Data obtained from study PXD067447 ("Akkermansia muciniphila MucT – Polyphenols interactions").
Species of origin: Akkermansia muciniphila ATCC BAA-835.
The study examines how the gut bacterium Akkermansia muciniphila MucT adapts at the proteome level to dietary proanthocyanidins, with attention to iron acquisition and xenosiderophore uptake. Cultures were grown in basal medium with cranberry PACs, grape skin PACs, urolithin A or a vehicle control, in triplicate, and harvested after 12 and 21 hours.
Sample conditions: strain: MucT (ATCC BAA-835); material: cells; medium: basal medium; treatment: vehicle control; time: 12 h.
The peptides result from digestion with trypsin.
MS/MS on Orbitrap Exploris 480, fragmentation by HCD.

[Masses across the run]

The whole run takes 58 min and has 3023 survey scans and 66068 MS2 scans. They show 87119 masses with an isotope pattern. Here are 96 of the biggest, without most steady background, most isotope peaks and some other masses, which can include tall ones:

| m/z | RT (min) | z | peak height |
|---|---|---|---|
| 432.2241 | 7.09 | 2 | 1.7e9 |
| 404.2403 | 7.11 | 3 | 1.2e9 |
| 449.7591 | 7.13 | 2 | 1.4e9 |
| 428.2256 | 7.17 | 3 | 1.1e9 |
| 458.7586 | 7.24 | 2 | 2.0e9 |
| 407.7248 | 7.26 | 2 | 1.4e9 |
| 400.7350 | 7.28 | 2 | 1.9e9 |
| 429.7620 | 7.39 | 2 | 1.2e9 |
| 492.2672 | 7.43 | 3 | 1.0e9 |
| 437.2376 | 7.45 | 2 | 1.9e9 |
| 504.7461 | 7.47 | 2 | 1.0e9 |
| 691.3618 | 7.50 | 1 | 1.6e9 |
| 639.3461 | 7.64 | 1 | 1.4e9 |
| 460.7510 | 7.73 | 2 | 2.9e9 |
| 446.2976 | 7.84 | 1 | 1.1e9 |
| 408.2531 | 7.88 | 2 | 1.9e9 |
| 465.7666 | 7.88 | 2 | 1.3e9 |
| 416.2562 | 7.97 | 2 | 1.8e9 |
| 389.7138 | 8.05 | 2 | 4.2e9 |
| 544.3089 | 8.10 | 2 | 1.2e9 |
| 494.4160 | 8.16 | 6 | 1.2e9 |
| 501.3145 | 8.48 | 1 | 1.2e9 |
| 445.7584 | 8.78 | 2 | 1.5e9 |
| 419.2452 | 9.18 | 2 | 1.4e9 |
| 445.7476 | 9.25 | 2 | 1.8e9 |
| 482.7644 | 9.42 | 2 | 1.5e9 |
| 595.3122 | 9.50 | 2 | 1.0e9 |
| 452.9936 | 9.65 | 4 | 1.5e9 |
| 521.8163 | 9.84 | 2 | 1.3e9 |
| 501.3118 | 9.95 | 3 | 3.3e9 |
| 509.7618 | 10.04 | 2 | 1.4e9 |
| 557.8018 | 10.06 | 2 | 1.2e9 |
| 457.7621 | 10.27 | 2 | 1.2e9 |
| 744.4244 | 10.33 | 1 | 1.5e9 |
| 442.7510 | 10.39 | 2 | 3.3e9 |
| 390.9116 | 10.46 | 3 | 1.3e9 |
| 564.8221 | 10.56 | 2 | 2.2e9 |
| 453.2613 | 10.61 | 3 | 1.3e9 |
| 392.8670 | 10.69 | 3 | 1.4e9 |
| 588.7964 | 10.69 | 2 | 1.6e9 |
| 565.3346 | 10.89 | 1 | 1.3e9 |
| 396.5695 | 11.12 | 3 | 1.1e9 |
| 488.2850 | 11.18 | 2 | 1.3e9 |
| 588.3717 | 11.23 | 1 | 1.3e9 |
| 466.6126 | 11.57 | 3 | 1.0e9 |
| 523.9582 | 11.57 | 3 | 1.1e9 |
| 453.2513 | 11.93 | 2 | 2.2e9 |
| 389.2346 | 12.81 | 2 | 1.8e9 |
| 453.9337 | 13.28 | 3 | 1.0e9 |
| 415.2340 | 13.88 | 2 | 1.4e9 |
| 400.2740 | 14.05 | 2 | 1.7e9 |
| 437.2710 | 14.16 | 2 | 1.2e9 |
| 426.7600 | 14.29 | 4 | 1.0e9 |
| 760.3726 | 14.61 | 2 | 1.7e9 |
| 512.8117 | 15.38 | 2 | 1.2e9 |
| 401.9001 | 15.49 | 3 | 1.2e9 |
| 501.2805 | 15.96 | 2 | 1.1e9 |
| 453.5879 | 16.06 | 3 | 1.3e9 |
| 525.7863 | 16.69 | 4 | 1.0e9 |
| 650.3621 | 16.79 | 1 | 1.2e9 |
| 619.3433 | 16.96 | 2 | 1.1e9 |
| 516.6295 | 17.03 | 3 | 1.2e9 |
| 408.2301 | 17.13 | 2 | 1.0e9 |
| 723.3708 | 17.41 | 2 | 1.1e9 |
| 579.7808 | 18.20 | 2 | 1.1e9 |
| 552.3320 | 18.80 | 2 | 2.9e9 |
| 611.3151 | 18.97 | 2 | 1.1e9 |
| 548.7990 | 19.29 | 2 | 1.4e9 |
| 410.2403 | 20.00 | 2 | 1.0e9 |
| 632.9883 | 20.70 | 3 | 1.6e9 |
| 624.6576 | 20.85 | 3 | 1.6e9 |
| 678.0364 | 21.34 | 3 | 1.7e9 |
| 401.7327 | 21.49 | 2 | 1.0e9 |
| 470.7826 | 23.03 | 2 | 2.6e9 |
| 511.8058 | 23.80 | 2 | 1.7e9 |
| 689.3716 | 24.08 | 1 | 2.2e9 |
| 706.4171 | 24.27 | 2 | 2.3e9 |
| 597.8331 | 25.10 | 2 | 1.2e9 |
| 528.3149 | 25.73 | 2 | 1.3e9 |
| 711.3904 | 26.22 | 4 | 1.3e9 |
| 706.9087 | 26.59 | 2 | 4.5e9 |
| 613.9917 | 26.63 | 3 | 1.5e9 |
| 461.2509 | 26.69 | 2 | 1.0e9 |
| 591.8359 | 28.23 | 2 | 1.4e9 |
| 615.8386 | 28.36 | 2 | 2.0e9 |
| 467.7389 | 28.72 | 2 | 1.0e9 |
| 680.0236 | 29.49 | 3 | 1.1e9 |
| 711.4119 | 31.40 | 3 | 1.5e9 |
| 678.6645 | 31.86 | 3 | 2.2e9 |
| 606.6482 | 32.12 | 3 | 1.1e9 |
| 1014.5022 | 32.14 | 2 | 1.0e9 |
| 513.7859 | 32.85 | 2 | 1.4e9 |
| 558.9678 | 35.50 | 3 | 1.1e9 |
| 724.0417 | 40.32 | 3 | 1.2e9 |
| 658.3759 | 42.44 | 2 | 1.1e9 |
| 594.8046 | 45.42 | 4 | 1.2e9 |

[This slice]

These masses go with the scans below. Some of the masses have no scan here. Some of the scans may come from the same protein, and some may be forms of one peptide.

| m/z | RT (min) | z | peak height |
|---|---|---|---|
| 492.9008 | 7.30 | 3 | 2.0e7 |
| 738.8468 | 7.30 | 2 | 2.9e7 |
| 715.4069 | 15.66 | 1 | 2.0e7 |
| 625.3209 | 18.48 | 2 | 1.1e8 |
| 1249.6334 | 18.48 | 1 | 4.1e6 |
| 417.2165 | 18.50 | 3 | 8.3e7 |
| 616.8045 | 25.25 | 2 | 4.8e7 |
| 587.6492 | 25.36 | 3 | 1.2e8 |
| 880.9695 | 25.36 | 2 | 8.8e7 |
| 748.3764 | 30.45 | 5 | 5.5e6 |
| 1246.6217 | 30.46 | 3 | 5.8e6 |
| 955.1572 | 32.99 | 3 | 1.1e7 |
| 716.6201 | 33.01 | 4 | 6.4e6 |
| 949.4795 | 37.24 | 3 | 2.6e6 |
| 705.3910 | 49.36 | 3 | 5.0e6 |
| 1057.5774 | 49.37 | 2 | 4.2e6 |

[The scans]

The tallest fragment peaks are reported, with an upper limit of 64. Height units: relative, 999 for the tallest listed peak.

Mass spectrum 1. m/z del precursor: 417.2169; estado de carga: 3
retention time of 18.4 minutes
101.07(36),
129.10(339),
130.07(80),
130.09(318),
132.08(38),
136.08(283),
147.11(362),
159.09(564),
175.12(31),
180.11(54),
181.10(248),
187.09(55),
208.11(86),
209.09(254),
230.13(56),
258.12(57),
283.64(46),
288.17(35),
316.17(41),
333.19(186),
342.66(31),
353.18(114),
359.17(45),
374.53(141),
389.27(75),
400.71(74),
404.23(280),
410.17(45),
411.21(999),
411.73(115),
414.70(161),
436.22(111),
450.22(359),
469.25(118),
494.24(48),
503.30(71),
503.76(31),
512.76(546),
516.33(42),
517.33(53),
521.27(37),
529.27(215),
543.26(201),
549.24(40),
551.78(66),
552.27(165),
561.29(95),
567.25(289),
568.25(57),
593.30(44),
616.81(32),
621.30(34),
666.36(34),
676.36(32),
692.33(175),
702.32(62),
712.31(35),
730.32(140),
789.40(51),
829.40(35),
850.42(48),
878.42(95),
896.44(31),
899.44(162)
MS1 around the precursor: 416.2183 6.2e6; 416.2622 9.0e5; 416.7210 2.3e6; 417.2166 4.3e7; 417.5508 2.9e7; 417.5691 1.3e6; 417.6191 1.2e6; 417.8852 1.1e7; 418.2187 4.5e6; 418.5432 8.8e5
Leading candidate: QPSDRYVAWK (confident, 99%)
Identified fragments: 147.11: y1, 333.19: y2, 404.23: y3, 503.30: y4, 666.36: y5, 411.73: y6++, 469.25: y7++, 512.76: y8++, 561.29: y9++, 374.53: y9+++, 552.27: b9++, 129.10: y1-H2O, 130.09: y1-NH3, 316.17: y2-NH3, 503.76: y8-H2O++, 208.11: b2-H2O, 209.09: b2-NH3, 410.17: b4-H2O, 567.25: b5-NH3, 283.64: b5-H2O++, 730.32: b6-NH3, 414.70: b7-H2O++, 899.44: b8-H2O, 450.22: b8-H2O++, 543.26: b9-H2O++, 101.07: a1, 411.21: parent-H2O+++, 230.13: int(AW-CO), 258.12: int(AW), 359.17: int(SDR), 136.08: Imm-Y, 159.09: Imm-W

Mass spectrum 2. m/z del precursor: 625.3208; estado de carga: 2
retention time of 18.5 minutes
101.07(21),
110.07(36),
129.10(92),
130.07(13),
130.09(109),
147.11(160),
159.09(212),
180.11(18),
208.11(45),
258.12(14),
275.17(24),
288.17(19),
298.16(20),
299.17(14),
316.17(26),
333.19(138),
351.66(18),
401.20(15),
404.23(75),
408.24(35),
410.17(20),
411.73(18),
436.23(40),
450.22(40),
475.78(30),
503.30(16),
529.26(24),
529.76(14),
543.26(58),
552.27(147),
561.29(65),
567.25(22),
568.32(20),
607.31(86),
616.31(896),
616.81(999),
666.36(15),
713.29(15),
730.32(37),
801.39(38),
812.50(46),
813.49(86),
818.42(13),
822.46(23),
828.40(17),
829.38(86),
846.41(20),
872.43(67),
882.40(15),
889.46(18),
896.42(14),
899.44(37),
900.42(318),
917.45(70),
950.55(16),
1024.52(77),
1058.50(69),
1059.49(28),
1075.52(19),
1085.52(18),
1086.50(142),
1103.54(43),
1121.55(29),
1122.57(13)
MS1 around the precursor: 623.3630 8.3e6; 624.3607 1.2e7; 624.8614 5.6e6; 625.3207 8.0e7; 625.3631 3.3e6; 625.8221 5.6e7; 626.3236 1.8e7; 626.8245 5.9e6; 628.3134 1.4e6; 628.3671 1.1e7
Same neutral mass as scan 1, in a different charge state and at about the same time. Recurring here: that scan's b9++, y1, y2, y3, y4, y5, y6++ and y9++.
Leading candidate: QPSDRYVAWK (confident, 99%)
Identified fragments: 147.11: y1, 333.19: y2, 404.23: y3, 503.30: y4, 666.36: y5, 822.46: y6, 411.73: y6++, 1024.52: y8, 561.29: y9++, 846.41: b7, 917.45: b8, 552.27: b9++, 129.10: y1-H2O, 130.09: y1-NH3, 316.17: y2-NH3, 208.11: b2-H2O, 410.17: b4-H2O, 567.25: b5-NH3, 730.32: b6-NH3, 828.40: b7-H2O, 829.38: b7-NH3, 899.44: b8-H2O, 900.42: b8-NH3, 450.22: b8-H2O++, 1085.52: b9-H2O, 1086.50: b9-NH3, 543.26: b9-H2O++, 101.07: a1, 818.42: a7, 616.31: parent-H2O++, 616.81: parent-NH3++, 258.12: int(AW), 159.09: Imm-W

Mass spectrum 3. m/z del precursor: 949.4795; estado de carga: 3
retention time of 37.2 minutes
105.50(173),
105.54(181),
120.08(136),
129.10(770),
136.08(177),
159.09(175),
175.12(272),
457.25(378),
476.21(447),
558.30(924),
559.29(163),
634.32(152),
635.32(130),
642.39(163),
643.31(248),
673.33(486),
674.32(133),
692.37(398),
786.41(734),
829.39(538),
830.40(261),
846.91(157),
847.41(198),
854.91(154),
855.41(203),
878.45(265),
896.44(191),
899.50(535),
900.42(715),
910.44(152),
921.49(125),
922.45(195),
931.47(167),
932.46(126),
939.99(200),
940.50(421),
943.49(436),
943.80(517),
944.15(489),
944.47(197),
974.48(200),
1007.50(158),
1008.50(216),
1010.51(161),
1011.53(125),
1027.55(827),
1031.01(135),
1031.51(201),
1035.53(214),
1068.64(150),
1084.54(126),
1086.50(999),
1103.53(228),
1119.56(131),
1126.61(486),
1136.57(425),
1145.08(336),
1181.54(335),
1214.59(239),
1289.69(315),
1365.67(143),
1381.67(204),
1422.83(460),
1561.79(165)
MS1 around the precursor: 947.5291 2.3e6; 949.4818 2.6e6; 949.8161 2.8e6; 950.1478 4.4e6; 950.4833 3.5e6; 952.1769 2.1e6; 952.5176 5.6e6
Leading candidate: (pyro)-QPSDRYVAWKAGSQYVQLLDTPANR (confident, 99%)
Identified fragments: 175.12: y1, 457.25: y4, 558.30: y5, 673.33: y6, 786.41: y7, 899.50: y8, 1027.55: y9, 1126.61: y10, 1289.69: y11, 1561.79: y14, 829.39: b7, 900.42: b8, 1086.50: b9, 1214.59: b10, 910.44: b16++, 1031.01: b18++, 1145.08: b20++, 943.80: parent-NH3+++, 136.08: Imm-Y, 159.09: Imm-W, 1031.51: b18++ iso1

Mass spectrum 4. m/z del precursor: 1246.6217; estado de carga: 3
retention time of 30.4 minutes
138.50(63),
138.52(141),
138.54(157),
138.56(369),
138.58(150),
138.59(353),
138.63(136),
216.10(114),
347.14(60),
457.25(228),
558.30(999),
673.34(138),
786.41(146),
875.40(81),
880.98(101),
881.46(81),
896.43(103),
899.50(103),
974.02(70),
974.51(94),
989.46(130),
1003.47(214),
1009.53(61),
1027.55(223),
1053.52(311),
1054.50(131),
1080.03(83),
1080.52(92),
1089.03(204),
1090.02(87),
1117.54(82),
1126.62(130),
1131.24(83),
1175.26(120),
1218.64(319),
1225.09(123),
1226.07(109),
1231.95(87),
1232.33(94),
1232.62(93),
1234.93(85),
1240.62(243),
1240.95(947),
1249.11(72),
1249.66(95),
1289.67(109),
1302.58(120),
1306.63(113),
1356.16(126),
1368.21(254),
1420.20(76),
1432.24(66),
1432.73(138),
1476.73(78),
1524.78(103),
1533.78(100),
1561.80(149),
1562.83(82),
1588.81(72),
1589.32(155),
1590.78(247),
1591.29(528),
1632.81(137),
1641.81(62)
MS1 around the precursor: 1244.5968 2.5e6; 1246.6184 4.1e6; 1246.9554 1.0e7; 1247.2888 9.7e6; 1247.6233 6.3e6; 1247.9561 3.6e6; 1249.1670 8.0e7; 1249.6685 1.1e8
Relative to scan 3, this peptide measures about 891.43 Da heavier. The peaks in common include that scan's y5, y6, y7, y8, y9, y10, y11 and y14. Moved by the same mass, divided by the ion's charge: that scan's b16++ to 1356.16 (b25++ here), b18++ to 1476.73 (b27++ here), b20++ to 1590.78 (b29++ here).
Leading candidate: NTMSQGAGKQPSDRYVAWKAGSQYVQLLDTPANR (confident, 99%)
Identified fragments: 457.25: y4, 558.30: y5, 673.34: y6, 786.41: y7, 899.50: y8, 1027.55: y9, 1126.62: y10, 1289.67: y11, 1561.80: y14, 1632.81: y15, 880.98: y16++, 974.02: y17++, 1009.53: y18++, 1218.64: y21++, 1368.21: y24++, 1432.24: y25++, 1524.78: y27++, 1588.81: y29++, 1131.24: y31+++, 216.10: b2, 347.14: b3, 875.40: b9, 1003.47: b10, 1302.58: b13, 896.43: b17++, 989.46: b18++, 1053.52: b19++, 1089.03: b20++, 1117.54: b21++, 1225.09: b23++, 1306.63: b24++, 1356.16: b25++, 1420.20: b26++, 1476.73: b27++, 1590.78: b29++, 1080.03: b20-H2O++, 1080.52: b20-NH3++, 1240.62: parent-H2O+++, 1240.95: parent-NH3+++, 974.51: y17++ iso1, 1432.73: y25++ iso1, 1589.32: y29++ iso1, 1591.29: b29++ iso1

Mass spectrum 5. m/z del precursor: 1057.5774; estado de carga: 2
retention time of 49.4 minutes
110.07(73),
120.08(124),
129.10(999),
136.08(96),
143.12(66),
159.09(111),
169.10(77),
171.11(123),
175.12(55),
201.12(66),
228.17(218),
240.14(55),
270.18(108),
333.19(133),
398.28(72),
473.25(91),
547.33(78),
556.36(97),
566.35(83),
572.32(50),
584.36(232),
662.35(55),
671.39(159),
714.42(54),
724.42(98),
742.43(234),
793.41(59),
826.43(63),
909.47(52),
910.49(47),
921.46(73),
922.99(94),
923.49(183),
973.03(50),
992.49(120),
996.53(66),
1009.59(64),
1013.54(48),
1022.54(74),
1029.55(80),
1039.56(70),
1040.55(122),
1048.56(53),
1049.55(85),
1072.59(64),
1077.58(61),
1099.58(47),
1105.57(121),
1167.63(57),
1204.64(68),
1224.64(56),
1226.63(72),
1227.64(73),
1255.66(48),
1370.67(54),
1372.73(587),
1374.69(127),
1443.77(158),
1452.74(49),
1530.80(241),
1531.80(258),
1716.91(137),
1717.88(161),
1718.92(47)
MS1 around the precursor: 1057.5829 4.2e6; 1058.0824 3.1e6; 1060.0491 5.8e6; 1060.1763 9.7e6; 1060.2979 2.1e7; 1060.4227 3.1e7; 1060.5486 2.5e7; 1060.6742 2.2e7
Leading candidate: GLVKWSAPAVLAQMDTLWK (confident, 99%)
Identified fragments: 333.19: y2, 547.33: y4, 662.35: y5, 793.41: y6, 921.46: y7, 992.49: y8, 1105.57: y9, 1204.64: y10, 1372.73: y12, 1443.77: y13, 1530.80: y14, 1716.91: y15, 922.99: y16++, 171.11: b2, 270.18: b3, 398.28: b4, 584.36: b5, 671.39: b6, 742.43: b7, 1009.59: b10, 129.10: y1-H2O, 566.35: b5-H2O, 724.42: b7-H2O, 826.43: b16-NH3++, 143.12: a2, 556.36: a5, 169.10: int(AP), 228.17: int(VK), 240.14: int(APA), 473.25: int(KWSA), 159.09: Imm-W, 923.49: y16++ iso1, 1531.80: y14 iso1

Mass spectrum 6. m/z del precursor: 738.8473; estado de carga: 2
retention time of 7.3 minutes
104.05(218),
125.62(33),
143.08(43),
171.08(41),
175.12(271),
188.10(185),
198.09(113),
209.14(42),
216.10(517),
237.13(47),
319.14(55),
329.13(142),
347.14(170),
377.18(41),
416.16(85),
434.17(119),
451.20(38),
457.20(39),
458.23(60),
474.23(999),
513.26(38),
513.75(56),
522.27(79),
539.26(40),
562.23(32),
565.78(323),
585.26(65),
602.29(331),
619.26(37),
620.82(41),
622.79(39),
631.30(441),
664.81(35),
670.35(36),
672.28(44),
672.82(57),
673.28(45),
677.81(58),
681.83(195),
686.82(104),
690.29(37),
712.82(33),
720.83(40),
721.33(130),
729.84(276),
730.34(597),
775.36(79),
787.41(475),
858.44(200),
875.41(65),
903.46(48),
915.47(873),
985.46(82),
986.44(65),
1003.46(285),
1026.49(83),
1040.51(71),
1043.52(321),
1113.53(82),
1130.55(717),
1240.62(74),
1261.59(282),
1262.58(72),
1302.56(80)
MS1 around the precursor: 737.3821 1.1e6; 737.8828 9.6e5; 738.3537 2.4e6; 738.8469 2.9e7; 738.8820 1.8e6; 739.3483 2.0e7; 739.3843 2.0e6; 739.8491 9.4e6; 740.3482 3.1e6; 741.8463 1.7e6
Relative to scan 4, this peptide measures about 2261.16 Da lighter. Shared peaks include scan 4's b2, b3, b9, b10 and b13. Moved by the same mass, divided by the ion's charge: that scan's y29++ to 458.23 (y9++ here).
Leading candidate: NTMSQGAGKQPSDR (confident, 99%)
Identified fragments: 175.12: y1, 377.18: y3, 474.23: y4, 602.29: y5, 787.41: y7, 858.44: y8, 915.47: y9, 458.23: y9++, 1043.52: y10, 522.27: y10++, 1130.55: y11, 565.78: y11++, 1261.59: y12, 631.30: y12++, 681.83: y13++, 216.10: b2, 347.14: b3, 434.17: b4, 562.23: b5, 619.26: b6, 690.29: b7, 875.41: b9, 1003.46: b10, 1302.56: b13, 457.20: y4-NH3, 585.26: y5-NH3, 1026.49: y10-NH3, 513.26: y10-H2O++, 513.75: y10-NH3++, 1113.53: y11-NH3, 622.79: y12-NH3++, 672.82: y13-H2O++, 198.09: b2-H2O, 329.13: b3-H2O, 416.16: b4-H2O, 672.28: b7-H2O, 985.46: b10-H2O, 986.44: b10-NH3, 188.10: a2, 319.14: a3, 729.84: parent-H2O++, 730.34: parent-NH3++, 104.05: Imm-M

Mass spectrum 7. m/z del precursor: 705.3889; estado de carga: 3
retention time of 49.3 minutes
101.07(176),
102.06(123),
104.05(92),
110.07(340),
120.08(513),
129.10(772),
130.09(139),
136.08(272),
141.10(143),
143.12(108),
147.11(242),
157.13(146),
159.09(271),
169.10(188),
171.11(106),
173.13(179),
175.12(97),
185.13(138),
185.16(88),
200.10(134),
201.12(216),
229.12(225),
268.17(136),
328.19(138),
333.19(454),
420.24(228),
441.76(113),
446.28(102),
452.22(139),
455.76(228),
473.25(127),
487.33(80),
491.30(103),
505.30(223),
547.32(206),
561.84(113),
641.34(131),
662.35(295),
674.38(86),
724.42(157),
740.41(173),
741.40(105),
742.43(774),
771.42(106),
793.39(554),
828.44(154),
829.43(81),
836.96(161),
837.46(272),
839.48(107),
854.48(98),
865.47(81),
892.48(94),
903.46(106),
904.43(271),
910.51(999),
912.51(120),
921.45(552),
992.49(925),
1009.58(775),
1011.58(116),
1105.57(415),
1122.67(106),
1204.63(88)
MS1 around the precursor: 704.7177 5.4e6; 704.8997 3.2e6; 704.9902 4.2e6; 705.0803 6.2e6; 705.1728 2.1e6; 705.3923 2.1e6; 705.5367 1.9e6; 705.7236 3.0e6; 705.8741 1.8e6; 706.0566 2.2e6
The same neutral mass as scan 5, in a different charge state and at about the same time. The peaks in common include that scan's y2, y4, y5, y6, y7, y8, y9 and y10.
Leading candidate: GLVKWSAPAVLAQMDTLWK (confident, 99%)
Identified fragments: 147.11: y1, 333.19: y2, 446.28: y3, 547.32: y4, 662.35: y5, 793.39: y6, 921.45: y7, 992.49: y8, 1105.57: y9, 1204.63: y10, 171.11: b2, 742.43: b7, 839.48: b8, 420.24: b8++, 910.51: b9, 455.76: b9++, 1009.58: b10, 505.30: b10++, 1122.67: b11, 561.84: b11++, 129.10: y1-H2O, 130.09: y1-NH3, 904.43: y7-NH3, 452.22: y7-H2O++, 724.42: b7-H2O, 143.12: a2, 141.10: int(AP-CO), 157.13: int(LA-CO), 169.10: int(AP), 185.13: int(LA), 200.10: int(AQ), 268.17: int(PAV), 473.25: int(KWSA), 101.07: Imm-Q, 104.05: Imm-M, 159.09: Imm-W

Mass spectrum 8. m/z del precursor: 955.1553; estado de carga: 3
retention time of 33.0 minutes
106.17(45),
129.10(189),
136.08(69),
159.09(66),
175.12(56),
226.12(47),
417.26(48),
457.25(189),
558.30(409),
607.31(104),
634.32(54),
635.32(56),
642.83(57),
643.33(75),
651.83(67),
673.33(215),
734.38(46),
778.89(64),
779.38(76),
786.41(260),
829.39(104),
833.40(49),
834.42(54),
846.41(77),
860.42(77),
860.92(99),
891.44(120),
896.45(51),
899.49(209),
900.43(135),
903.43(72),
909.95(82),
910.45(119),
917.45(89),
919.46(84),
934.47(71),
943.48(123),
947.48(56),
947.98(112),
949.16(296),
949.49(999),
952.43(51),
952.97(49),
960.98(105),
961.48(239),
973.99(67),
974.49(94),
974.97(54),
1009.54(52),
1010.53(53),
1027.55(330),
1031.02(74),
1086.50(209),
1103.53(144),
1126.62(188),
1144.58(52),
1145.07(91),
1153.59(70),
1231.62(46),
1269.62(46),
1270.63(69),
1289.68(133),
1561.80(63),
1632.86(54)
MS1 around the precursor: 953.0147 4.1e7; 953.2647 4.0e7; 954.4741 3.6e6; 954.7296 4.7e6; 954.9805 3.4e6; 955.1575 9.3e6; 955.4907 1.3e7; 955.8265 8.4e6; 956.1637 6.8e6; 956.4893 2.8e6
Against scan 3, the neutral mass is about 17.03 Da heavier. Recurring here: scan 3's y5, y6, y7, y8, y9, y10, y11 and y14. Shifted by that mass, divided by the ion's charge: scan 3's b7 to 846.41, b8 to 917.45, b9 to 1103.53, b10 to 1231.62, b20++ to 1153.59.
Leading candidate: QPSDRYVAWKAGSQYVQLLDTPANR (confident, 99%)
Identified fragments: 175.12: y1, 457.25: y4, 558.30: y5, 673.33: y6, 786.41: y7, 899.49: y8, 1027.55: y9, 1126.62: y10, 1289.68: y11, 1561.80: y14, 226.12: b2, 846.41: b7, 917.45: b8, 1103.53: b9, 1231.62: b10, 651.83: b11++, 1153.59: b20++, 1010.53: y9-NH3, 829.39: b7-NH3, 1086.50: b9-NH3, 607.31: b10-H2O++, 642.83: b11-H2O++, 643.33: b11-NH3++, 778.89: b14-H2O++, 779.38: b14-NH3++, 860.42: b15-H2O++, 860.92: b15-NH3++, 909.95: b16-H2O++, 973.99: b17-H2O++, 1031.02: b18-NH3++, 1144.58: b20-H2O++, 1145.07: b20-NH3++, 949.16: parent-H2O+++, 949.49: parent-NH3+++, 136.08: Imm-Y, 159.09: Imm-W, 910.45: b16-H2O++ iso1, 974.49: b17-H2O++ iso1

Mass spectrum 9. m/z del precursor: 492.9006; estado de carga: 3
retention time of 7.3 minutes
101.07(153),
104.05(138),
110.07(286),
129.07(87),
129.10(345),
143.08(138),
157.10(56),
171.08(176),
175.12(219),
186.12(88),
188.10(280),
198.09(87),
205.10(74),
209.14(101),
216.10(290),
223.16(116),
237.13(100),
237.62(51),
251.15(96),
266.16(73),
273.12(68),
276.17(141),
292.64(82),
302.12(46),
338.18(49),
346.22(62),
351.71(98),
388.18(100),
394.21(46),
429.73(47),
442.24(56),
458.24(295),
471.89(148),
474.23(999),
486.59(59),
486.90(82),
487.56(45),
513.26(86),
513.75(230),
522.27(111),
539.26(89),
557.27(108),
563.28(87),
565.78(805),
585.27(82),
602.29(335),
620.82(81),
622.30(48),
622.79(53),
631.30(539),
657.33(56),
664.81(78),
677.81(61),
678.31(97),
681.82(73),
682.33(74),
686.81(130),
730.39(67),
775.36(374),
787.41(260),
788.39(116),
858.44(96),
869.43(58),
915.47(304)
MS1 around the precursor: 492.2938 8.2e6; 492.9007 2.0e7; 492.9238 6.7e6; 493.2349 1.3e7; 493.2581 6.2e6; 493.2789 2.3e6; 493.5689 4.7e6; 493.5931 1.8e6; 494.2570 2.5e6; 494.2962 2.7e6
The same neutral mass as scan 6, in a different charge state and at about the same time. Recurring here: that scan's y7, y8, y9, y9++, y10++, y11++, y12++ and y13++.
Leading candidate: NTMSQGAGKQPSDR (confident, 99%)
Identified fragments: 175.12: y1, 474.23: y4, 237.62: y4++, 602.29: y5, 730.39: y6, 787.41: y7, 394.21: y7++, 858.44: y8, 429.73: y8++, 915.47: y9, 458.24: y9++, 522.27: y10++, 565.78: y11++, 631.30: y12++, 681.82: y13++, 216.10: b2, 273.12: y2-NH3, 585.27: y5-NH3, 292.64: y5-H2O++, 513.26: y10-H2O++, 513.75: y10-NH3++, 557.27: y11-NH3++, 622.30: y12-H2O++, 622.79: y12-NH3++, 198.09: b2-H2O, 188.10: a2, 486.90: parent-H2O+++, 129.07: int(GA), 186.12: int(GK), 101.07: Imm-Q, 104.05: Imm-M, 682.33: y13++ iso1

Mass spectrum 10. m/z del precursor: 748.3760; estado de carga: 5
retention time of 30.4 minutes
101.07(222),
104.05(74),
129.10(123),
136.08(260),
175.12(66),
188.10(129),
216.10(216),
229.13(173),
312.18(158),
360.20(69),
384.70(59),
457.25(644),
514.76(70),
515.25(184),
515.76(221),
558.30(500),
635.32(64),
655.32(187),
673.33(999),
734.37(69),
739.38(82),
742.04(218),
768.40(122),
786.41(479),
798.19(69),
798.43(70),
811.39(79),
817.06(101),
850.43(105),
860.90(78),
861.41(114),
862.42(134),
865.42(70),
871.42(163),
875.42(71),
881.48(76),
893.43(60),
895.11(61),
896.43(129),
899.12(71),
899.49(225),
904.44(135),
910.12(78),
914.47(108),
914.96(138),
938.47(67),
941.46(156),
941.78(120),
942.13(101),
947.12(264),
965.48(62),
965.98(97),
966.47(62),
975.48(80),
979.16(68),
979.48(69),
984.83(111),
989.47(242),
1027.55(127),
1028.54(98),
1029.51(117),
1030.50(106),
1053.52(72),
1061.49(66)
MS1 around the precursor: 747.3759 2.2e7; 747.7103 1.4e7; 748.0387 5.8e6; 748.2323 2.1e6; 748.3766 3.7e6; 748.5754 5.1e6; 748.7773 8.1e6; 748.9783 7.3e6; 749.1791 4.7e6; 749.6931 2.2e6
Same neutral mass as scan 4, at another charge and at about the same time. Recurring here: scan 4's b18++, b19++, y4, y5, y6, y7, y8 and y9.
Leading candidate: NTMSQGAGKQPSDRYVAWKAGSQYVQLLDTPANR (probable, 90%)
Identified fragments: 175.12: y1, 360.20: y3, 457.25: y4, 229.13: y4++, 558.30: y5, 673.33: y6, 786.41: y7, 899.49: y8, 1027.55: y9, 216.10: b2, 860.90: b16++, 896.43: b17++, 989.47: b18++, 1053.52: b19++, 817.06: b23+++, 871.42: b24+++, 904.44: b25+++, 947.12: b26+++, 984.83: b27+++, 655.32: y6-H2O, 768.40: y7-H2O, 384.70: y7-H2O++, 881.48: y8-H2O, 188.10: a2, 101.07: Imm-Q, 104.05: Imm-M, 136.08: Imm-Y, 861.41: b16++ iso1

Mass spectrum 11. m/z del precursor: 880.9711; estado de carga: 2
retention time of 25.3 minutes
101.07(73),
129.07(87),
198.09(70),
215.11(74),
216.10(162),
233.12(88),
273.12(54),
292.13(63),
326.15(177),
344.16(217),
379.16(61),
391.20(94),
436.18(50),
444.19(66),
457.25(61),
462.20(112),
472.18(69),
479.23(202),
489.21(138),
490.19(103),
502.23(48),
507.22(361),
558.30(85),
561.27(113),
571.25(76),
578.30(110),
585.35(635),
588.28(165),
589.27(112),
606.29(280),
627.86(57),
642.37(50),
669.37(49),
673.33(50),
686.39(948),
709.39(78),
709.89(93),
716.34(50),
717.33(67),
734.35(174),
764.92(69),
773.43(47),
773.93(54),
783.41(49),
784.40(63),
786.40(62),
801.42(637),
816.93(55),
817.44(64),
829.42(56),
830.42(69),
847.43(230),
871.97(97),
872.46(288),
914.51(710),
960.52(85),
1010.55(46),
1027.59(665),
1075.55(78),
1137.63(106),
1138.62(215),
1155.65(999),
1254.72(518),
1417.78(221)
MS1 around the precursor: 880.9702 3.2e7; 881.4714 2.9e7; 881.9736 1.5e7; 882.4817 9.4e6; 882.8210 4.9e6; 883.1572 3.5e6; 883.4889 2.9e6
Leading candidate: AGSQYVQLLDTPANRK (confident, 99%)
Identified fragments: 585.35: y5, 686.39: y6, 801.42: y7, 914.51: y8, 1027.59: y9, 1155.65: y10, 1254.72: y11, 627.86: y11++, 1417.78: y12, 709.39: y12++, 773.43: y13++, 816.93: y14++, 129.07: b2, 216.10: b3, 344.16: b4, 507.22: b5, 606.29: b6, 734.35: b7, 847.43: b8, 960.52: b9, 1075.55: b10, 669.37: y6-NH3, 783.41: y7-H2O, 784.40: y7-NH3, 1010.55: y9-NH3, 1137.63: y10-H2O, 1138.62: y10-NH3, 764.92: y13-NH3++, 198.09: b3-H2O, 326.15: b4-H2O, 489.21: b5-H2O, 490.19: b5-NH3, 588.28: b6-H2O, 589.27: b6-NH3, 716.34: b7-H2O, 717.33: b7-NH3, 829.42: b8-H2O, 101.07: a2, 479.23: a5, 578.30: a6, 871.97: parent-H2O++, 872.46: parent-NH3++, 273.12: int(GSQ), 292.13: int(QY), 379.16: int(SQY), 436.18: int(GSQY), 709.89: y12++ iso1, 773.93: y13++ iso1, 817.44: y14++ iso1

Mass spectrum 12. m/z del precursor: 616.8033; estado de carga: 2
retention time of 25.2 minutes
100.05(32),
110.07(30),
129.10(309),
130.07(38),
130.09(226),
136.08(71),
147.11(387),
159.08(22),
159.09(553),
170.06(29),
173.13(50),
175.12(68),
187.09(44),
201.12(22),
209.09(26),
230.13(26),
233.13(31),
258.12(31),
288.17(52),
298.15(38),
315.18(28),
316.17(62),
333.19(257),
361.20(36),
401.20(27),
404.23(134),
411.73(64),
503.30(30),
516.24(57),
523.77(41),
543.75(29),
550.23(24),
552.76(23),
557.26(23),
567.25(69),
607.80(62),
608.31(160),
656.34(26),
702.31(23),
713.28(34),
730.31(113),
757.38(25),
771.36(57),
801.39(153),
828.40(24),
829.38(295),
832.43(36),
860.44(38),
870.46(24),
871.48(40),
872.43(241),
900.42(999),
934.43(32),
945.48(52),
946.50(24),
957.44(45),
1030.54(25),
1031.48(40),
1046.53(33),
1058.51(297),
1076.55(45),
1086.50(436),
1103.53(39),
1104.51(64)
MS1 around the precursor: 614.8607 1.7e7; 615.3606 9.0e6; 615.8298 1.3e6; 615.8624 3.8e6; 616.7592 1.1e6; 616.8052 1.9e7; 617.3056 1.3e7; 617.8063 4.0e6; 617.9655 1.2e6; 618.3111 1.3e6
Relative to scan 2, this peptide measures about 17.03 Da lighter. Recurring here: that scan's y1, y2, y3, y4 and y6++. Moved by the same mass, divided by the ion's charge: scan 2's b7 to 829.38, b8 to 900.42, b9++ to 543.75.
Leading candidate: (pyro)-QPSDRYVAWK (probable, 90%)
Identified fragments: 147.11: y1, 333.19: y2, 404.23: y3, 503.30: y4, 411.73: y6++, 209.09: b2, 567.25: b5, 730.31: b6, 829.38: b7, 900.42: b8, 1086.50: b9, 543.75: b9++, 129.10: y1-H2O, 130.09: y1-NH3, 315.18: y2-H2O, 316.17: y2-NH3, 550.23: b5-NH3, 713.28: b6-NH3, 801.39: a7, 872.43: a8, 1058.51: a9, 607.80: parent-H2O++, 136.08: Imm-Y, 159.09: Imm-W

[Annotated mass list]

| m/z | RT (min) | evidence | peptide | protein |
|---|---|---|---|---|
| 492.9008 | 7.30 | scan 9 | NTMSQGAGKQPSDR | Tetratricopeptide TPR_2 repeat protein (B2UP12) |
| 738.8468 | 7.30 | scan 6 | NTMSQGAGKQPSDR | Tetratricopeptide TPR_2 repeat protein (B2UP12) |
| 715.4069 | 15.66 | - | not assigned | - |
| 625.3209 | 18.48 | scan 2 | QPSDRYVAWK | Tetratricopeptide TPR_2 repeat protein (B2UP12) |
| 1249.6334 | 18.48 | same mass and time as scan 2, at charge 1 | QPSDRYVAWK | Tetratricopeptide TPR_2 repeat protein (B2UP12) |
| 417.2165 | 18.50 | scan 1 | QPSDRYVAWK | Tetratricopeptide TPR_2 repeat protein (B2UP12) |
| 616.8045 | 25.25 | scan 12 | (pyro)-QPSDRYVAWK | Tetratricopeptide TPR_2 repeat protein (B2UP12) |
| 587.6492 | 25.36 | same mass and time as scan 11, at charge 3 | AGSQYVQLLDTPANRK | Tetratricopeptide TPR_2 repeat protein (B2UP12) |
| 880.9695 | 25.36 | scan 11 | AGSQYVQLLDTPANRK | Tetratricopeptide TPR_2 repeat protein (B2UP12) |
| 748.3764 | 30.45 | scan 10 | NTMSQGAGKQPSDRYVAWKAGSQYVQLLDTPANR | Tetratricopeptide TPR_2 repeat protein (B2UP12) |
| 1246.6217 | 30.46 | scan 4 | NTMSQGAGKQPSDRYVAWKAGSQYVQLLDTPANR | Tetratricopeptide TPR_2 repeat protein (B2UP12) |
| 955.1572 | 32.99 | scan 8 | QPSDRYVAWKAGSQYVQLLDTPANR | Tetratricopeptide TPR_2 repeat protein (B2UP12) |
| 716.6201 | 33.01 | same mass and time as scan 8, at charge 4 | QPSDRYVAWKAGSQYVQLLDTPANR | Tetratricopeptide TPR_2 repeat protein (B2UP12) |
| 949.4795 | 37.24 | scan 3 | (pyro)-QPSDRYVAWKAGSQYVQLLDTPANR | Tetratricopeptide TPR_2 repeat protein (B2UP12) |
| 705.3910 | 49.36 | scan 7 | GLVKWSAPAVLAQMDTLWK | Tetratricopeptide TPR_2 repeat protein (B2UP12) |
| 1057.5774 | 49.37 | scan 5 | GLVKWSAPAVLAQMDTLWK | Tetratricopeptide TPR_2 repeat protein (B2UP12) |

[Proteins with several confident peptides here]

- Scans 1, 2, 3, 4, 5, 6, 7, 8, 9, 10, 11 and 12: 6 peptides of Tetratricopeptide TPR_2 repeat protein (Amuc_0544, B2UP12). These scans cover residues 976-994 and 996-1030 of its 1077 residues.